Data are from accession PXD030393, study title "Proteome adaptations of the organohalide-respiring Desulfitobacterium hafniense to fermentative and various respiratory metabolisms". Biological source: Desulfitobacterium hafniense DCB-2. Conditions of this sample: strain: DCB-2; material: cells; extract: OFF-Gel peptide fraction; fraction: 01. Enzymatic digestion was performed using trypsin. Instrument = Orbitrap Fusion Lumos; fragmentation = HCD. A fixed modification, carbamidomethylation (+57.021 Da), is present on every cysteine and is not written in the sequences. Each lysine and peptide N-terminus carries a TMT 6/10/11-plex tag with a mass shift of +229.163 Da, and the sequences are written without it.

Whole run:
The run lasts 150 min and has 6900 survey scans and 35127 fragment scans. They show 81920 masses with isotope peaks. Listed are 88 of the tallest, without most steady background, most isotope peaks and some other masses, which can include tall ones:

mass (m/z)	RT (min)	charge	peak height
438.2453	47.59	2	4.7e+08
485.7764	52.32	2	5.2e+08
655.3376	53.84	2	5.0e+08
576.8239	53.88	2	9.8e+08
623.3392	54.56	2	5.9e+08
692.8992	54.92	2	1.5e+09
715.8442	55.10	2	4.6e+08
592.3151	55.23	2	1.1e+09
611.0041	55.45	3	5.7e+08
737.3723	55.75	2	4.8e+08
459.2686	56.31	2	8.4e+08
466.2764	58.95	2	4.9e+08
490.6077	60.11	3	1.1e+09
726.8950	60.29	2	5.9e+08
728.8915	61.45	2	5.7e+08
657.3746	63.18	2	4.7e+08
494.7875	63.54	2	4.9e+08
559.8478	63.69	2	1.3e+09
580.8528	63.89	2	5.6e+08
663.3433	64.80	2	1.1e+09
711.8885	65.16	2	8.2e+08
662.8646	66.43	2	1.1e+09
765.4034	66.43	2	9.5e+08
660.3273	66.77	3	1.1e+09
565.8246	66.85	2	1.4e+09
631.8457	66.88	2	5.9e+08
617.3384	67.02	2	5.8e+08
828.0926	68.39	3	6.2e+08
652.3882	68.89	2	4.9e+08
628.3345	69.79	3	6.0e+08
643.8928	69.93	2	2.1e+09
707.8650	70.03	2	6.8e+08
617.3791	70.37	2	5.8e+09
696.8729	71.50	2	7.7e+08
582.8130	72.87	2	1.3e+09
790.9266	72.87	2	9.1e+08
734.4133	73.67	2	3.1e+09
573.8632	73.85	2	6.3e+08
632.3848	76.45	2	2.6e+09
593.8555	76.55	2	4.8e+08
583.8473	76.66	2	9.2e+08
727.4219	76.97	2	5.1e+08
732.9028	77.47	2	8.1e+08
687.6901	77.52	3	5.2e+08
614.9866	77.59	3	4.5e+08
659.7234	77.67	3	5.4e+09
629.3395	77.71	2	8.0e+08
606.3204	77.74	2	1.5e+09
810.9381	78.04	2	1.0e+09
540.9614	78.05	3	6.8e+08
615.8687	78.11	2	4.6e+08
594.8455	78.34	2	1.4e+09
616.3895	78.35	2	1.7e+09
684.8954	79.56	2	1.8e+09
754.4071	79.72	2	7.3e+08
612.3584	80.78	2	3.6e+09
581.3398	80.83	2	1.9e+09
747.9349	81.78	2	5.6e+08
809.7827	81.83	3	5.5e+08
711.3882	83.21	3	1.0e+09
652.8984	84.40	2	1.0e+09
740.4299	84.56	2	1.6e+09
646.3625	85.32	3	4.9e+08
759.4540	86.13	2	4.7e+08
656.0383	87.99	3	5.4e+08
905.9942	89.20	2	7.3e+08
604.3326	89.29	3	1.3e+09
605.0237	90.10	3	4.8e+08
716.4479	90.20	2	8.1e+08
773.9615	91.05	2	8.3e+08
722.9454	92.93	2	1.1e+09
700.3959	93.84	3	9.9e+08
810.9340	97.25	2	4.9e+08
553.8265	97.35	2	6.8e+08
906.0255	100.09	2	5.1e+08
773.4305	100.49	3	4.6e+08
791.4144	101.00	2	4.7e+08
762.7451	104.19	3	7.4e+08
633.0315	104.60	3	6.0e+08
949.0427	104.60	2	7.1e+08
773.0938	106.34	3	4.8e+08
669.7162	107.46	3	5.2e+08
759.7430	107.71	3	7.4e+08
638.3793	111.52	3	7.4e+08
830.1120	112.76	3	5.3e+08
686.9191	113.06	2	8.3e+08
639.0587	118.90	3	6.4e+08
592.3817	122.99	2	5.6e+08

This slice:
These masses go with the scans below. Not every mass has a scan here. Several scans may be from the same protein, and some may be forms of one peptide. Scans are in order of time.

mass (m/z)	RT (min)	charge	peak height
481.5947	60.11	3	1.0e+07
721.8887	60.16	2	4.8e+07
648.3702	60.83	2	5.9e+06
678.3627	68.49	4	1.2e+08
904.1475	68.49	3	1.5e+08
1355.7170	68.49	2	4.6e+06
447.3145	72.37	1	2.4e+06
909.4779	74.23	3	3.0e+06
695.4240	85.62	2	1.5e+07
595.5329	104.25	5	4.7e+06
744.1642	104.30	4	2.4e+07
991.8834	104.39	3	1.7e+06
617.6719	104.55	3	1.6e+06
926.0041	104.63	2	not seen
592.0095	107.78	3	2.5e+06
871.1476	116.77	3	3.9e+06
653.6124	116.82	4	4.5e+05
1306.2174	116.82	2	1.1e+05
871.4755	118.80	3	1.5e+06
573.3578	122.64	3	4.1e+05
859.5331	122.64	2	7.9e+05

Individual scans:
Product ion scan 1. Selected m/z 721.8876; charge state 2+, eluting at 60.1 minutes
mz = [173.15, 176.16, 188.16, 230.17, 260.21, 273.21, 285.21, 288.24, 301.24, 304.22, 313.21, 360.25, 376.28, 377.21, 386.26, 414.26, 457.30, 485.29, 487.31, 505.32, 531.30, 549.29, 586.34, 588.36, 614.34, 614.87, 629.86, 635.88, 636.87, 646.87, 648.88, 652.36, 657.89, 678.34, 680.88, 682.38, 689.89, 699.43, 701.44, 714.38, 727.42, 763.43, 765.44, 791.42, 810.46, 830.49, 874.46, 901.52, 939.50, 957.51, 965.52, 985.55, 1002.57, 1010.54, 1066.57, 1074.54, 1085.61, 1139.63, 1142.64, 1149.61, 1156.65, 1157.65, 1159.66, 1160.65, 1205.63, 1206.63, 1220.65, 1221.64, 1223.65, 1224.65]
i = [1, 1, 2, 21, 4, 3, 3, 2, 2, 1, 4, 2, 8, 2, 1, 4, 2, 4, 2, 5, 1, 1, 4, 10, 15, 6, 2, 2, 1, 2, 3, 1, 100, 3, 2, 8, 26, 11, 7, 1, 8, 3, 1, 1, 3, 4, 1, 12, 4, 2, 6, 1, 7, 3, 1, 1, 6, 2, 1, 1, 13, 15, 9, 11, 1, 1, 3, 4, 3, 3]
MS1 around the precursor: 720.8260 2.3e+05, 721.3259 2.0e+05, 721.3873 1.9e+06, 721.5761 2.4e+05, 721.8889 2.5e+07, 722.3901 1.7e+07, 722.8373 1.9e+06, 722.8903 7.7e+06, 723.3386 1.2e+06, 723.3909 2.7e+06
Hits:
- M[Oxidation]TAEIM[Oxidation]EK [0.90]
Source protein: UPF0342 protein DSY1594 (DSY1594, Q24X59)
Matched peaks:
689.89  prec-CH4SO++
230.17  cleaved tag
614.34  b4-CH4SO
901.52  y6-CH4SO
588.36  y3-CH4SO
727.42  b5-CH4SO
376.28  y1
1002.57  y7-CH4SO
701.44  y4-CH4SO
965.52  y6
505.32  y2
485.29  b3-CH4SO
830.49  y5-CH4SO
414.26  b2-CH4SO
763.43  a5
678.34  b4
487.31  y2-H2O
377.21  b1
1066.57  y7
791.42  b5
652.36  y3
874.46  b6-CH4SO
765.44  y4
549.29  b3

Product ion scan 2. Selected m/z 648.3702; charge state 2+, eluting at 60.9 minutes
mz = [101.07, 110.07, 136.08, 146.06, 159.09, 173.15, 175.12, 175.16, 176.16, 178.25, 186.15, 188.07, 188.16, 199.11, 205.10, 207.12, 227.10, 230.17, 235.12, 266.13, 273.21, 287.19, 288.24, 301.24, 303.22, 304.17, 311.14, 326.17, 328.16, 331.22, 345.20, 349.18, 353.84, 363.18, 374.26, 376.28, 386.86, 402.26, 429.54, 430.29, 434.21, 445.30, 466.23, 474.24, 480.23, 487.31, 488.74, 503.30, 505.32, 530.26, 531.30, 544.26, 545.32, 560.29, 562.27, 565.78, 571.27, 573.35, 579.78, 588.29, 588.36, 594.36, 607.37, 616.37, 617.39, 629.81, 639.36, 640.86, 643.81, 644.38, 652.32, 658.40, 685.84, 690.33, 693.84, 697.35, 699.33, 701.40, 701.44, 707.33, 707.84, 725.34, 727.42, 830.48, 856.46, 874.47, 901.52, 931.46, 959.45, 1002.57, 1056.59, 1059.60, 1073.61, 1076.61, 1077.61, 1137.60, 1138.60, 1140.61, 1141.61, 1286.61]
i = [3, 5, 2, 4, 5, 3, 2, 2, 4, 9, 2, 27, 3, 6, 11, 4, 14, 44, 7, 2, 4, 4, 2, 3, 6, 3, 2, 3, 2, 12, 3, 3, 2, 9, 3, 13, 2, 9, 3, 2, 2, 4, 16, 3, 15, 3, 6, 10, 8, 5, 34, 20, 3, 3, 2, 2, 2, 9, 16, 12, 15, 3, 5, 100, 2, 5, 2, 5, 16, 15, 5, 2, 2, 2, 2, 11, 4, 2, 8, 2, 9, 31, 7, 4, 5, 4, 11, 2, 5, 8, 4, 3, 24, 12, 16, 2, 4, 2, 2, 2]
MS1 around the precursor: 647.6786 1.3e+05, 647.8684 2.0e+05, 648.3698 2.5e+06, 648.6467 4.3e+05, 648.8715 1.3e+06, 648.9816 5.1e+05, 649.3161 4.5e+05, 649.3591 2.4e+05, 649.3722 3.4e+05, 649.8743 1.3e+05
Relative to scan 1, the neutral mass is about 147.03 Da lighter. Shared peaks include scan 1's y1 and y2. Shifted by that mass: scan 1's b3 to 402.26 (b2 here), b4 to 531.30 (b3 here), b5 to 644.38 (b4 here).
Hits:
- TAEIM[Oxidation]EK [0.90]
Source protein: UPF0342 protein DSY1594 (DSY1594, Q24X59)
Matched peaks:
616.37  prec-CH4SO++
230.17  cleaved tag
531.30  b3
588.36  y3-CH4SO
644.38  b4
376.28  y1
331.22  b1
901.52  y6-CH4SO
503.30  a3
402.26  b2
505.32  y2
701.44  y4-CH4SO
727.42  b5-CH4SO
303.22  a1
856.46  b6-CH4SO
830.48  y5-CH4SO
487.31  y2-H2O
374.26  a2
639.36  prec-H2O++

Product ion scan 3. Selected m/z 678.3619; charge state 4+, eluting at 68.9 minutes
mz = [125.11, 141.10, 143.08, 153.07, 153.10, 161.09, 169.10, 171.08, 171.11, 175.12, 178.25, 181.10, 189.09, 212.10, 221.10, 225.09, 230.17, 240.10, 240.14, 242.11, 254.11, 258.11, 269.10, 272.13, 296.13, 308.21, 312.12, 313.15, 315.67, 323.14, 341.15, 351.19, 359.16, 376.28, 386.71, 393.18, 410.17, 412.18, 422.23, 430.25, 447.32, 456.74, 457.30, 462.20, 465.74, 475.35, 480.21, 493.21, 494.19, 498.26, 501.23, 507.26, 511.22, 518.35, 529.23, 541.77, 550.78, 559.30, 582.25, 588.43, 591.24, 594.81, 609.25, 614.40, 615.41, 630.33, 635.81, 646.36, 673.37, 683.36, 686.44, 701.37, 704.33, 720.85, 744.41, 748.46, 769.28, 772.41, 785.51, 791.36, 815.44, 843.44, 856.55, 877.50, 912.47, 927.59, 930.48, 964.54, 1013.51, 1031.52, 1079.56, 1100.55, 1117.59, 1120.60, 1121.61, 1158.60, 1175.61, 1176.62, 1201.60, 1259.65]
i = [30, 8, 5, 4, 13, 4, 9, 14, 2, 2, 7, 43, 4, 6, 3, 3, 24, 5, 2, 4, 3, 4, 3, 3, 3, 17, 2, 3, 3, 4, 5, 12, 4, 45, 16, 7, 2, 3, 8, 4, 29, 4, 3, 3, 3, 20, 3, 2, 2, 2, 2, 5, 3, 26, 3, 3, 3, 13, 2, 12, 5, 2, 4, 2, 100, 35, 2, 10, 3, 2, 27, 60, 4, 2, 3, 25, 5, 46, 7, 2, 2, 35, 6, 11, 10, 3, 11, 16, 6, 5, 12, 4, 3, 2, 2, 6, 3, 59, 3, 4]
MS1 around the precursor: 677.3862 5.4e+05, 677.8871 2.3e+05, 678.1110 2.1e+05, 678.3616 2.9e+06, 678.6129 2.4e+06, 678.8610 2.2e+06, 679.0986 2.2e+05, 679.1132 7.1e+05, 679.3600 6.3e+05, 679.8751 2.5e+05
Hits:
- AEEAAAASTSTSTSTSTAAVAPAAK [0.99]
Source protein: Peptidoglycan-binding LysM (Dhaf_2242, B8FSR2)
Matched peaks:
615.41  y4
701.37  b5
772.41  b6
376.28  y1
630.33  b4
843.44  b7
447.32  y2
686.44  y5
518.35  y3
230.17  cleaved tag
308.21  y4++
171.08  internal-ST-H2O
559.30  b3
930.48  b8
912.47  b8-H2O
169.10  internal-AP
141.10  internal-AP-CO
785.51  y6
1013.51  b9-H2O
856.55  y7
1031.52  b9
143.08  internal-AA
161.09  internal-ST-CO
189.09  internal-ST
430.25  b2
1100.55  b10-H2O
272.13  internal-EAA
1201.60  b11-H2O
673.37  a5
927.59  y8
254.11  internal-EAA-H2O
744.41  a6
240.14  internal-APA
683.36  b5-H2O
171.11  internal-AV

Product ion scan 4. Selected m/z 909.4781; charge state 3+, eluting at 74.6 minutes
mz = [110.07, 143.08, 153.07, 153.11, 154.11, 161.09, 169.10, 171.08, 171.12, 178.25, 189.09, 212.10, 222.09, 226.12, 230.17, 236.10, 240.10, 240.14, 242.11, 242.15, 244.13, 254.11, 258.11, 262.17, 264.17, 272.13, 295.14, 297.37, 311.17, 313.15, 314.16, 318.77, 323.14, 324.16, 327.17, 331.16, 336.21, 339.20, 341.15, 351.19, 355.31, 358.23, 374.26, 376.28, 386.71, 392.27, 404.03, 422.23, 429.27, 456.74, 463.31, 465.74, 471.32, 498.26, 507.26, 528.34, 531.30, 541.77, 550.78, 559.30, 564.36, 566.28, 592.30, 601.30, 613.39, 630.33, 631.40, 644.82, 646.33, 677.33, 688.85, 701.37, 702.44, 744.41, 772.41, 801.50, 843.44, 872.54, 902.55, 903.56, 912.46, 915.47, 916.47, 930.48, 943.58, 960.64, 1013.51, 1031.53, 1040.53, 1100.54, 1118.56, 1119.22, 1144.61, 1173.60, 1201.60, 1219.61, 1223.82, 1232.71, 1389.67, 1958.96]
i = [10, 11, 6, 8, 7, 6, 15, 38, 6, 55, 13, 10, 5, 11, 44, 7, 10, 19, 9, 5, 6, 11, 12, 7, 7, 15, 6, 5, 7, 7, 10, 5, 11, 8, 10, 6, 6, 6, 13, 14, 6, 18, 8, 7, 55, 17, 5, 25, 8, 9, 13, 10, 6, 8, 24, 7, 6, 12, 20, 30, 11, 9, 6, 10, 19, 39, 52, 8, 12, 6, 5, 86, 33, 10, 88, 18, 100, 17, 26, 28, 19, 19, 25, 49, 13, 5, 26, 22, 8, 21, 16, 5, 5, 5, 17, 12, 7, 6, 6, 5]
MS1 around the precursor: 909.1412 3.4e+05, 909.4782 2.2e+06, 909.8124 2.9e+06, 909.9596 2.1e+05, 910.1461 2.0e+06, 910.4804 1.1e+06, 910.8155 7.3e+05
Hits:
- AEEAAAASTSTSTSTSTAAVAP[Oxidation]AAK [0.25]
- something unlisted [0.75]
Source protein: Peptidoglycan-binding LysM (Dhaf_2242, B8FSR2), if the peptide is right
Matched peaks:
843.44  b7
772.41  b6
701.37  b5
631.40  y4
930.48  b8
230.17  cleaved tag
630.33  b4
171.08  internal-ST-H2O
702.44  y5
559.30  b3
1031.53  b9
1100.54  b10-H2O
613.39  y4-H2O
912.46  b8-H2O
801.50  y6
1201.60  b11-H2O
872.54  y7
1118.56  b10
272.13  internal-EAA
189.09  internal-ST
943.58  y8
1219.61  b11
254.11  internal-EAA-H2O
226.12  internal-TAA-H2O
143.08  internal-AA
744.41  a6
327.17  internal-AP[Oxidation]AA
376.28  y1
531.30  a3
1389.67  b13-H2O
331.16  internal-AAST
244.13  internal-TAA
161.09  internal-ST-CO
1232.71  y11
242.15  internal-AAV

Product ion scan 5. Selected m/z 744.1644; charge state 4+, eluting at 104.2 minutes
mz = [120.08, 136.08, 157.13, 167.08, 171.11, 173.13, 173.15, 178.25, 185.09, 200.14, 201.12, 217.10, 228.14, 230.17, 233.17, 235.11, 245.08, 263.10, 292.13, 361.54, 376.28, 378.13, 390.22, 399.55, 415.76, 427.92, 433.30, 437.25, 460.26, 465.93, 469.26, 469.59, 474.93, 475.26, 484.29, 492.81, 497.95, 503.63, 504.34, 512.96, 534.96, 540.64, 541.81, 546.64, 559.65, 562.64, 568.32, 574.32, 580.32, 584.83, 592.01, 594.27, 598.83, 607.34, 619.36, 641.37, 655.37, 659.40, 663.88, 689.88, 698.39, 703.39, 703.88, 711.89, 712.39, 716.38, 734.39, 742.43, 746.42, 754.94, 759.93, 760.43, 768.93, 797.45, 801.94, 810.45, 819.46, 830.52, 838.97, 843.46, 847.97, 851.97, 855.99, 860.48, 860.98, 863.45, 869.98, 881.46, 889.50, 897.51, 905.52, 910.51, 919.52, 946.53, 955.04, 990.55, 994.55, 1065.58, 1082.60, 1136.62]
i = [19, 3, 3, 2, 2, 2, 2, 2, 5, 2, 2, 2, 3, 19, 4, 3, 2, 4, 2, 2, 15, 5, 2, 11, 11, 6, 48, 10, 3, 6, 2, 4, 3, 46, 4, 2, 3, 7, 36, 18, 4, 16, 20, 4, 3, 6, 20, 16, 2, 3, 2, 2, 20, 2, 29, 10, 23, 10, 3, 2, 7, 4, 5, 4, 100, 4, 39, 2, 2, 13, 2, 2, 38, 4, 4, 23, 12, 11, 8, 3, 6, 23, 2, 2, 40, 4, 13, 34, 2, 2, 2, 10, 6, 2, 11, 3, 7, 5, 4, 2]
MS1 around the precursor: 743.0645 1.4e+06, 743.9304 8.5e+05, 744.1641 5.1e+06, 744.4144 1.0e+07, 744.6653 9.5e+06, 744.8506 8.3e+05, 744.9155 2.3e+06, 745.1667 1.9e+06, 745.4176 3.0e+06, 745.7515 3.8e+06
Hits:
- QKDHDNLNITTVAALFDDAGK [0.99]
Source protein: Peptidoglycan-binding LysM (Dhaf_2242, B8FSR2)
Matched peaks:
712.39  b8++
433.30  y2
475.26  b8+++
860.98  b11-H2O++
734.39  y5
768.93  b9++
504.34  y3
881.46  y6
619.36  y4
655.37  b7++
810.45  b10-H2O++
598.83  b6++
541.81  b5++
230.17  cleaved tag
120.08  immonium F
512.96  b9+++
376.28  y1
869.98  b11++
819.46  b10++
830.52  b3
955.04  b13++
415.76  b3++
399.55  b6+++
910.51  b12-H2O++
437.25  b7+++
698.39  b15+++
994.55  y7
919.52  b12++
378.13  internal-FDD
703.88  b8-NH3++
1065.58  y8
263.10  internal-FD
546.64  b10+++
1082.60  b5
484.29  b4++
716.38  y5-H2O
863.45  y6-H2O
703.39  b8-H2O++
990.55  b14++
235.11  internal-FD-CO
228.14  internal-NL
1136.62  y9
580.32  b11+++
173.13  internal-TV-CO
361.54  b5+++
760.43  b9-NH3++
946.53  y16++
889.50  y15++
171.11  internal-VA
201.12  internal-TV
200.14  internal-NL-CO
759.93  b9-H2O++

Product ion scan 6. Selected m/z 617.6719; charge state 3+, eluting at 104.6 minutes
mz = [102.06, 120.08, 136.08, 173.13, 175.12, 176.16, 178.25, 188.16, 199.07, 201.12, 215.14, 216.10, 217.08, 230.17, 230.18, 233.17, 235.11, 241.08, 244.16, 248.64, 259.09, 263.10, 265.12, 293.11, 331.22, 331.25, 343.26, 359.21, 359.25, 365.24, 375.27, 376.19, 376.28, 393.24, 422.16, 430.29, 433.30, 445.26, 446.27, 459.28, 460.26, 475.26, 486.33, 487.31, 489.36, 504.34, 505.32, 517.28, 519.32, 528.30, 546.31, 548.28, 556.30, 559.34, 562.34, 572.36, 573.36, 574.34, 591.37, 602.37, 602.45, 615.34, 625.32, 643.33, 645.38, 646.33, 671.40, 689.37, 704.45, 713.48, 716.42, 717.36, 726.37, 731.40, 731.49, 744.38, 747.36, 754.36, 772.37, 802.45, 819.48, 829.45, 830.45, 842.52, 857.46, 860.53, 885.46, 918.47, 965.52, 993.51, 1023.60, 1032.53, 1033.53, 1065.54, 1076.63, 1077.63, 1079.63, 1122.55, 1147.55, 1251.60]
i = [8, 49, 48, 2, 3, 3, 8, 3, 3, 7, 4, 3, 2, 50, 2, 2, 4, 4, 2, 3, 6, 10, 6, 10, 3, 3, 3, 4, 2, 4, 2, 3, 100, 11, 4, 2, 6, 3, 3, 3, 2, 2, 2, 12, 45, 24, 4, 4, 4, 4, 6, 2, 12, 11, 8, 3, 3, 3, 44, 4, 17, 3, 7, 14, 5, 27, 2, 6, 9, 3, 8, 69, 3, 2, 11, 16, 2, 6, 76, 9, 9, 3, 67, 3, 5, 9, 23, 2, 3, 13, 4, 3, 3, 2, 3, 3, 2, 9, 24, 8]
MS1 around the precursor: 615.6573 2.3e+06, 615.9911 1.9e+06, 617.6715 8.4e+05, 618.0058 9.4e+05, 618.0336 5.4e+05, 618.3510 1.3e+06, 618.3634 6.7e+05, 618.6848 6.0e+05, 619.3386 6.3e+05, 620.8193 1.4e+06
Hits:
- YYSEIFDLSQK [0.99]
Source protein: DUF1836 domain-containing protein (Dhaf_2901, B8FYK1)
Matched peaks:
376.28  y1
772.37  b4
230.17  cleaved tag
120.08  immonium F
136.08  immonium Y
591.37  y3
504.34  y2
1147.55  b7
885.46  b5
744.38  a4
643.33  b3
487.31  y2-NH3
556.30  b2
393.24  b1
263.10  internal-FD
819.48  y5
802.45  y5-NH3
704.45  y4
102.06  immonium E
201.12  internal-LS
625.32  b3-H2O
754.36  b4-H2O
857.46  a5
528.30  a2
365.24  a1
235.11  internal-FD-CO
574.34  y3-NH3
376.19  internal-IFD
1033.53  b6 13C
199.07  internal-SE-H2O
216.10  internal-SQ
573.36  y3-H2O
615.34  a3
1032.53  b6
244.16  y2-NH3++
1079.63  y7
475.26  y6-NH3++
359.25  y1-NH3
217.08  internal-SE
173.13  internal-LS-CO
486.33  y2-H2O

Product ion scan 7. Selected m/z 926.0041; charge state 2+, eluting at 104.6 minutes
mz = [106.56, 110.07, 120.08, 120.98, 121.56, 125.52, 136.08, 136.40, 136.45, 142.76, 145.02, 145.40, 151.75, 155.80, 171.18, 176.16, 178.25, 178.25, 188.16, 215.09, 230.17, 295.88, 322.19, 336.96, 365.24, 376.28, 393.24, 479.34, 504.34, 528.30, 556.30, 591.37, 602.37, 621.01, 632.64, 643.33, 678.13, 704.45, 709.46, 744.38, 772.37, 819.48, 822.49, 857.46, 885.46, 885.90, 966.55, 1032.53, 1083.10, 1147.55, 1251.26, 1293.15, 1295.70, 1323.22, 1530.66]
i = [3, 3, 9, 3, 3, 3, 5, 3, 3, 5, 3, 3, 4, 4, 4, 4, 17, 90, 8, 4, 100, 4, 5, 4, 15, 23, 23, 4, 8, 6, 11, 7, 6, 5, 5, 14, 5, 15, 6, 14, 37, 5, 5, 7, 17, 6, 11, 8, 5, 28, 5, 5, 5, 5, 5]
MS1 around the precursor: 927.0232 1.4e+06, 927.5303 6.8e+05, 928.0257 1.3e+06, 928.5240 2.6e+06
Same neutral mass as scan 6, at another charge and at about the same time. The peaks in common include scan 6's b5, b6, b7, y1, y2, y3, y4 and y5.
Hits:
- YYSEIFDLSQK [0.99]
Source protein: DUF1836 domain-containing protein (Dhaf_2901, B8FYK1)
Matched peaks:
230.17  cleaved tag
772.37  b4
1147.55  b7
393.24  b1
376.28  y1
885.46  b5
704.45  y4
365.24  a1
744.38  a4
643.33  b3
556.30  b2
966.55  y6
120.08  immonium F
1032.53  b6
504.34  y2
591.37  y3
857.46  a5
528.30  a2
819.48  y5
136.08  immonium Y
1295.70  y9

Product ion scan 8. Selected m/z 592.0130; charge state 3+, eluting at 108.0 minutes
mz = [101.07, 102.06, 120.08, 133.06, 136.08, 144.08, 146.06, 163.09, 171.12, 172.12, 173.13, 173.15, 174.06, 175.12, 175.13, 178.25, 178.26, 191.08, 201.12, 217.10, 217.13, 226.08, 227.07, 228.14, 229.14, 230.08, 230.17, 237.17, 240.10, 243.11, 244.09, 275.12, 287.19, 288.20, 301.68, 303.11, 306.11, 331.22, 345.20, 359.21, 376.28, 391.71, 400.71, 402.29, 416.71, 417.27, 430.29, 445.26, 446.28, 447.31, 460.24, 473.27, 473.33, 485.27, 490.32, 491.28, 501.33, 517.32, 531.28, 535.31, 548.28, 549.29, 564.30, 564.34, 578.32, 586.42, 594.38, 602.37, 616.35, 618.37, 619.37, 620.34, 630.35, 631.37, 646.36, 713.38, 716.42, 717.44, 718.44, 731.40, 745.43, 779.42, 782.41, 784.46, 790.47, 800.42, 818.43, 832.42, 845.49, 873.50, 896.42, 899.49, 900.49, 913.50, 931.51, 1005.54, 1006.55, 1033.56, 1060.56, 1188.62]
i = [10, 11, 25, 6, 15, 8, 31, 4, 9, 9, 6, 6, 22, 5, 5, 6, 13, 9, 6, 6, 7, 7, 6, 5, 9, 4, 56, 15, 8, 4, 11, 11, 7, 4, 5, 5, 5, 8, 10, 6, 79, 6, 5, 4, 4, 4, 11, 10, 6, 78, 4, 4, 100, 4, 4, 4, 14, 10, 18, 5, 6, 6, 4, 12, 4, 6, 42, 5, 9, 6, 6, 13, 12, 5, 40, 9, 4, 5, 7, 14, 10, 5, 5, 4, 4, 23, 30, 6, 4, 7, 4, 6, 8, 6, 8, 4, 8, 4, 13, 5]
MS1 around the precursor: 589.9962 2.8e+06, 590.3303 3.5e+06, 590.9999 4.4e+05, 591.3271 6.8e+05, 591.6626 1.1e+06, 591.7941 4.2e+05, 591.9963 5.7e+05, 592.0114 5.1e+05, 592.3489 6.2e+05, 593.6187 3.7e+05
Hits:
- DWVTSLEQLPK [0.99]
Source protein: DUF1836 domain-containing protein (Dhaf_2901, B8FYK1)
Matched peaks:
473.33  y2
376.28  y1
230.17  cleaved tag
818.43  b5
800.42  b5-H2O
531.28  b2
237.17  y2++
731.40  b4
1060.56  b7
564.34  y8-NH3++
630.35  b3
102.06  immonium E
101.07  immonium Q
345.20  b1
713.38  b4-H2O
931.51  b6
586.42  y3
913.50  b6-H2O
1188.62  b8

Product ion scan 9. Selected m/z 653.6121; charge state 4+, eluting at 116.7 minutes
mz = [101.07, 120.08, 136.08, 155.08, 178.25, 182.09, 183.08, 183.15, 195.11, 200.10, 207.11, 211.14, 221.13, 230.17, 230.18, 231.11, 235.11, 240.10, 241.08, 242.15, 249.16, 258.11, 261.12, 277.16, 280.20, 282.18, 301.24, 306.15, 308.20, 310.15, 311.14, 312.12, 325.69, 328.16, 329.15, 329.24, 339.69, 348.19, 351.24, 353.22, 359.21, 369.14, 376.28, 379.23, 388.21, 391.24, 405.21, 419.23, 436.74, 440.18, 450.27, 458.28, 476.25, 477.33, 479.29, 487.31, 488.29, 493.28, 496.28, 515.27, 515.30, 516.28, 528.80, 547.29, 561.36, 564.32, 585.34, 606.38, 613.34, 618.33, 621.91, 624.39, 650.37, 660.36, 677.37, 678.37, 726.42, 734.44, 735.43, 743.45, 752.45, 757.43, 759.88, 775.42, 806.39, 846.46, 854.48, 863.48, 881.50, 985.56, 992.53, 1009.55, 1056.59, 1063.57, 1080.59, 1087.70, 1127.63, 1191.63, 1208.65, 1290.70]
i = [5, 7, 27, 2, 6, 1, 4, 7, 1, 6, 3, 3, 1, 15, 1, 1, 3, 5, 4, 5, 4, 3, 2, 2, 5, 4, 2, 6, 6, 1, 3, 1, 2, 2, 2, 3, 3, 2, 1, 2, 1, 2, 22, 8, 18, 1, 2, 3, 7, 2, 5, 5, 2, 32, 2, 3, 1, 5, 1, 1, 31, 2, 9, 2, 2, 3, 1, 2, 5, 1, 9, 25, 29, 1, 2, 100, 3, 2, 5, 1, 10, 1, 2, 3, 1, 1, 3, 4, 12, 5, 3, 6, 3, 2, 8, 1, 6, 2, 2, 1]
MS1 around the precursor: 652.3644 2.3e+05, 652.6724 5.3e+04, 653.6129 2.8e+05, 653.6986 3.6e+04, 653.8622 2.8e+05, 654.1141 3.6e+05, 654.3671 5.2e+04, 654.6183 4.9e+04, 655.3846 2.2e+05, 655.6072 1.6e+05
Hits:
- VEGYPPIAAYLQAQEQFTK [0.99]
Source protein: UPF0342 protein DSY1594 (DSY1594, Q24X59)
Matched peaks:
678.37  b4
477.33  y2
515.30  b3
650.37  a4
136.08  immonium Y
624.39  y3
376.28  y1
230.17  cleaved tag
881.50  y5
752.45  y4
379.23  internal-PPIA
1080.59  y7
120.08  immonium F
183.15  internal-PI-CO
1009.55  y6
308.20  internal-PPI
200.10  internal-QA
306.15  internal-AAY
1127.63  b9
450.27  internal-PPIAA
458.28  b2
735.43  y4-NH3
242.15  internal-LQ
985.56  b7
240.10  internal-QE-H2O
101.07  immonium Q
613.34  internal-PPIAAY
282.18  internal-PIA
863.48  y5-H2O
249.16  internal-YL-CO
207.11  internal-AY-CO
329.24  b1
1056.59  b8
258.11  internal-QE
235.11  internal-AY
211.14  internal-PI
311.14  internal-AQE-H2O
775.42  b5
992.53  y6-NH3
419.23  internal-IAAY
487.31  a3
1063.57  y7-NH3
606.38  y3-H2O
1191.63  y8-NH3
301.24  a1
1208.65  y8
328.16  internal-QAQ
476.25  internal-AYLQ
261.12  internal-YP
353.22  internal-PIAA
348.19  internal-AYL
405.21  internal-YLQ
329.15  internal-AQE
516.28  internal-PIAAY
734.44  y4-H2O
277.16  internal-YL
1290.70  b10
660.36  b4-H2O
195.11  internal-PP
496.28  y6-H2O++

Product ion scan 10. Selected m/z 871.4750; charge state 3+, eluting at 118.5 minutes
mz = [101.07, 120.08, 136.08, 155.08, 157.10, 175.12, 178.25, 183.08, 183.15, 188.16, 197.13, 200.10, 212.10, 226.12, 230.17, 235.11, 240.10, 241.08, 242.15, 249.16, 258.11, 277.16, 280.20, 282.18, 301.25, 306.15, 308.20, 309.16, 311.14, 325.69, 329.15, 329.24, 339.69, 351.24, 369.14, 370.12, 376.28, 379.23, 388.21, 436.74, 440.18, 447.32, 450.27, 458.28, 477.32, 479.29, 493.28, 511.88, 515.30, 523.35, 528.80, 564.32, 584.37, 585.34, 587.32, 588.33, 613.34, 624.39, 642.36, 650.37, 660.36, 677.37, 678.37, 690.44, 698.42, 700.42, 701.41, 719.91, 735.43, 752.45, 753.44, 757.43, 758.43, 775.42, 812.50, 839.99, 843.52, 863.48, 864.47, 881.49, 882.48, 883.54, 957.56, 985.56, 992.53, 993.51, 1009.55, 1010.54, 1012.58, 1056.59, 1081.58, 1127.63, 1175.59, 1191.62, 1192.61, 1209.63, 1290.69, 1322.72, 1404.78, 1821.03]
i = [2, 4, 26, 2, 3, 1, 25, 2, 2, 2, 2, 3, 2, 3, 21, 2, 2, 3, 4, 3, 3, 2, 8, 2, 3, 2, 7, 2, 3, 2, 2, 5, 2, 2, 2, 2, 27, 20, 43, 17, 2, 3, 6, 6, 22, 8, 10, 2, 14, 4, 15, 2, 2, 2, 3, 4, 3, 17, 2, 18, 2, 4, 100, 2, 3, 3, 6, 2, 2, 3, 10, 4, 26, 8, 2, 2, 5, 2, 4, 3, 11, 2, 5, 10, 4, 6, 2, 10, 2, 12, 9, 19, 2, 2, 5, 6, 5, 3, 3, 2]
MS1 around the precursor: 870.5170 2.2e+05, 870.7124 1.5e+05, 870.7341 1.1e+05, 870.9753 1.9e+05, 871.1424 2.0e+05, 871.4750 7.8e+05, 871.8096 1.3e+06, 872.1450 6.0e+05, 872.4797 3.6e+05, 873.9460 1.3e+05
Relative to scan 9, the neutral mass is about 0.98 Da heavier. Recurring here: scan 9's b5, b7, b8, b9, b10, y1, y2 and y3. Moved by the same mass: that scan's y4 to 753.44, y5 to 882.48, y6 to 1010.54, y7 to 1081.58, y8 to 1209.63.
Hits:
- VEGYPPIAAYLQAQEQ[Deamidated]FTK [0.80]
- VEGYPPIAAYLQAQ[Deamidated]EQFTK [0.15]
The doubt is over which residue is modified.
Source protein: UPF0342 protein DSY1594 (DSY1594, Q24X59)
Matched peaks (first sequence):
678.37  b4
376.28  y1
136.08  immonium Y
477.32  y2
230.17  cleaved tag
379.23  internal-PPIA
1127.63  b9
650.37  a4
624.39  y3
515.30  b3
1056.59  b8
882.48  y5
985.56  b7
1010.54  y6
753.44  y4
1081.58  y7
775.42  b5
308.20  internal-PPI
458.28  b2
450.27  internal-PPIAA
993.51  y6-NH3
1209.63  y8
957.56  a7
1290.69  b10
1192.61  y8-NH3
329.24  b1
120.08  immonium F
242.15  internal-LQ
864.47  y5-H2O
992.53  y6-H2O
249.16  internal-YL-CO
258.11  internal-QE
311.14  internal-AQE-H2O
1322.72  y9
613.34  internal-PPIAAY
301.25  a1
200.10  internal-QA
1191.62  y8-H2O
277.16  internal-YL
660.36  b4-H2O
735.43  y4-H2O
329.15  internal-AQE
101.07  immonium Q
235.11  internal-AY
240.10  internal-QE-H2O
306.15  internal-AAY
282.18  internal-PIA

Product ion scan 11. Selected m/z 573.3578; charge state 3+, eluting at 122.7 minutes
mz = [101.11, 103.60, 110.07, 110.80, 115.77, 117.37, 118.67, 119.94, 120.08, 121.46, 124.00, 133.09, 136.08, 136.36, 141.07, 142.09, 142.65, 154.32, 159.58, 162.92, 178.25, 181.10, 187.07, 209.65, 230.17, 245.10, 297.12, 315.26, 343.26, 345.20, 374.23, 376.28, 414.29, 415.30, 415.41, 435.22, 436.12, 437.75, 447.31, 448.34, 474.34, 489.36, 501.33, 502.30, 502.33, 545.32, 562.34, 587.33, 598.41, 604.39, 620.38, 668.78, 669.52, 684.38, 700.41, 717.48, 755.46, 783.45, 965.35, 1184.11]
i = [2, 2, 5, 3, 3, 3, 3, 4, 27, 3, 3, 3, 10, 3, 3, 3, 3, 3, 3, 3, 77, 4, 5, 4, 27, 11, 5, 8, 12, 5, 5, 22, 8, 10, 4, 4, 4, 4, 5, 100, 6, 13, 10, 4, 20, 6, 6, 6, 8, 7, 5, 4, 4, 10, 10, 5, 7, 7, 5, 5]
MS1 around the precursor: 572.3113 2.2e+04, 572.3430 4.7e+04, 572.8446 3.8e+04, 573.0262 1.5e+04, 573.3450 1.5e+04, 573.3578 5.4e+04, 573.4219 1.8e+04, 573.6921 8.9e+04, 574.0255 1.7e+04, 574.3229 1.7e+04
Hits:
- TVDPLFVLDLK [0.99]
Source protein: Secreted protein (Dhaf_3465, B8FQ22)
Matched peaks:
120.08  immonium F
230.17  cleaved tag
376.28  y1
489.36  y2
755.46  b5
604.39  y3
545.32  b3
717.48  y4

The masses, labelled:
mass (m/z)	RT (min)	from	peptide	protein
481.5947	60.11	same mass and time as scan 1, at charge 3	M[Oxidation]TAEIM[Oxidation]EK	DSY1594
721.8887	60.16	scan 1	M[Oxidation]TAEIM[Oxidation]EK	DSY1594
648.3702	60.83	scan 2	TAEIM[Oxidation]EK	DSY1594
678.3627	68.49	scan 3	AEEAAAASTSTSTSTSTAAVAPAAK	Peptidoglycan-binding LysM (B8FSR2)
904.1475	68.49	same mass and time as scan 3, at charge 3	AEEAAAASTSTSTSTSTAAVAPAAK	Peptidoglycan-binding LysM (B8FSR2)
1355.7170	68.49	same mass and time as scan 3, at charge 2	AEEAAAASTSTSTSTSTAAVAPAAK	Peptidoglycan-binding LysM (B8FSR2)
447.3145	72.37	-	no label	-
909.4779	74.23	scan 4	AEEAAAASTSTSTSTSTAAVAP[Oxidation]AAK (only a guess)	Peptidoglycan-binding LysM (B8FSR2), if the peptide is right
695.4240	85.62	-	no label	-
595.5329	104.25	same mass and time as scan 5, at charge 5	QKDHDNLNITTVAALFDDAGK	Peptidoglycan-binding LysM (B8FSR2)
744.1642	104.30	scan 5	QKDHDNLNITTVAALFDDAGK	Peptidoglycan-binding LysM (B8FSR2)
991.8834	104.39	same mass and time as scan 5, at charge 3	QKDHDNLNITTVAALFDDAGK	Peptidoglycan-binding LysM (B8FSR2)
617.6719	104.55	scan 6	YYSEIFDLSQK	DUF1836 domain-containing protein (B8FYK1)
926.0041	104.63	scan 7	YYSEIFDLSQK	DUF1836 domain-containing protein (B8FYK1)
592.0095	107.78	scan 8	DWVTSLEQLPK	DUF1836 domain-containing protein (B8FYK1)
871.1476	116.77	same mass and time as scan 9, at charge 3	VEGYPPIAAYLQAQEQFTK	DSY1594
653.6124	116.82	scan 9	VEGYPPIAAYLQAQEQFTK	DSY1594
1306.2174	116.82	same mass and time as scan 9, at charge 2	VEGYPPIAAYLQAQEQFTK	DSY1594
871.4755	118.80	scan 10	VEGYPPIAAYLQAQEQ[Deamidated]FTK (site uncertain)	DSY1594
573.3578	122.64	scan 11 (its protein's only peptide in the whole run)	TVDPLFVLDLK	Secreted protein (B8FQ22) (rests on one peptide)
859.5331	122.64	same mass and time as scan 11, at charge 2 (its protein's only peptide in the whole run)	TVDPLFVLDLK	Secreted protein (B8FQ22) (rests on one peptide)

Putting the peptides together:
- Scans 1, 2, 9 and 10: 3 peptides of UPF0342 protein DSY1594 (DSY1594, Q24X59). These scans cover residues 1-8 and 77-95 of its 131 residues.
- Scans 3 and 5: 2 peptides of Peptidoglycan-binding LysM (Dhaf_2242, B8FSR2). These scans cover residues 115-139 and 158-178 of its 334 residues. Scan 4 may belong here too.
- Scans 6, 7 and 8: 2 peptides of DUF1836 domain-containing protein (Dhaf_2901, B8FYK1). These scans cover residues 118-139 of its 195 residues.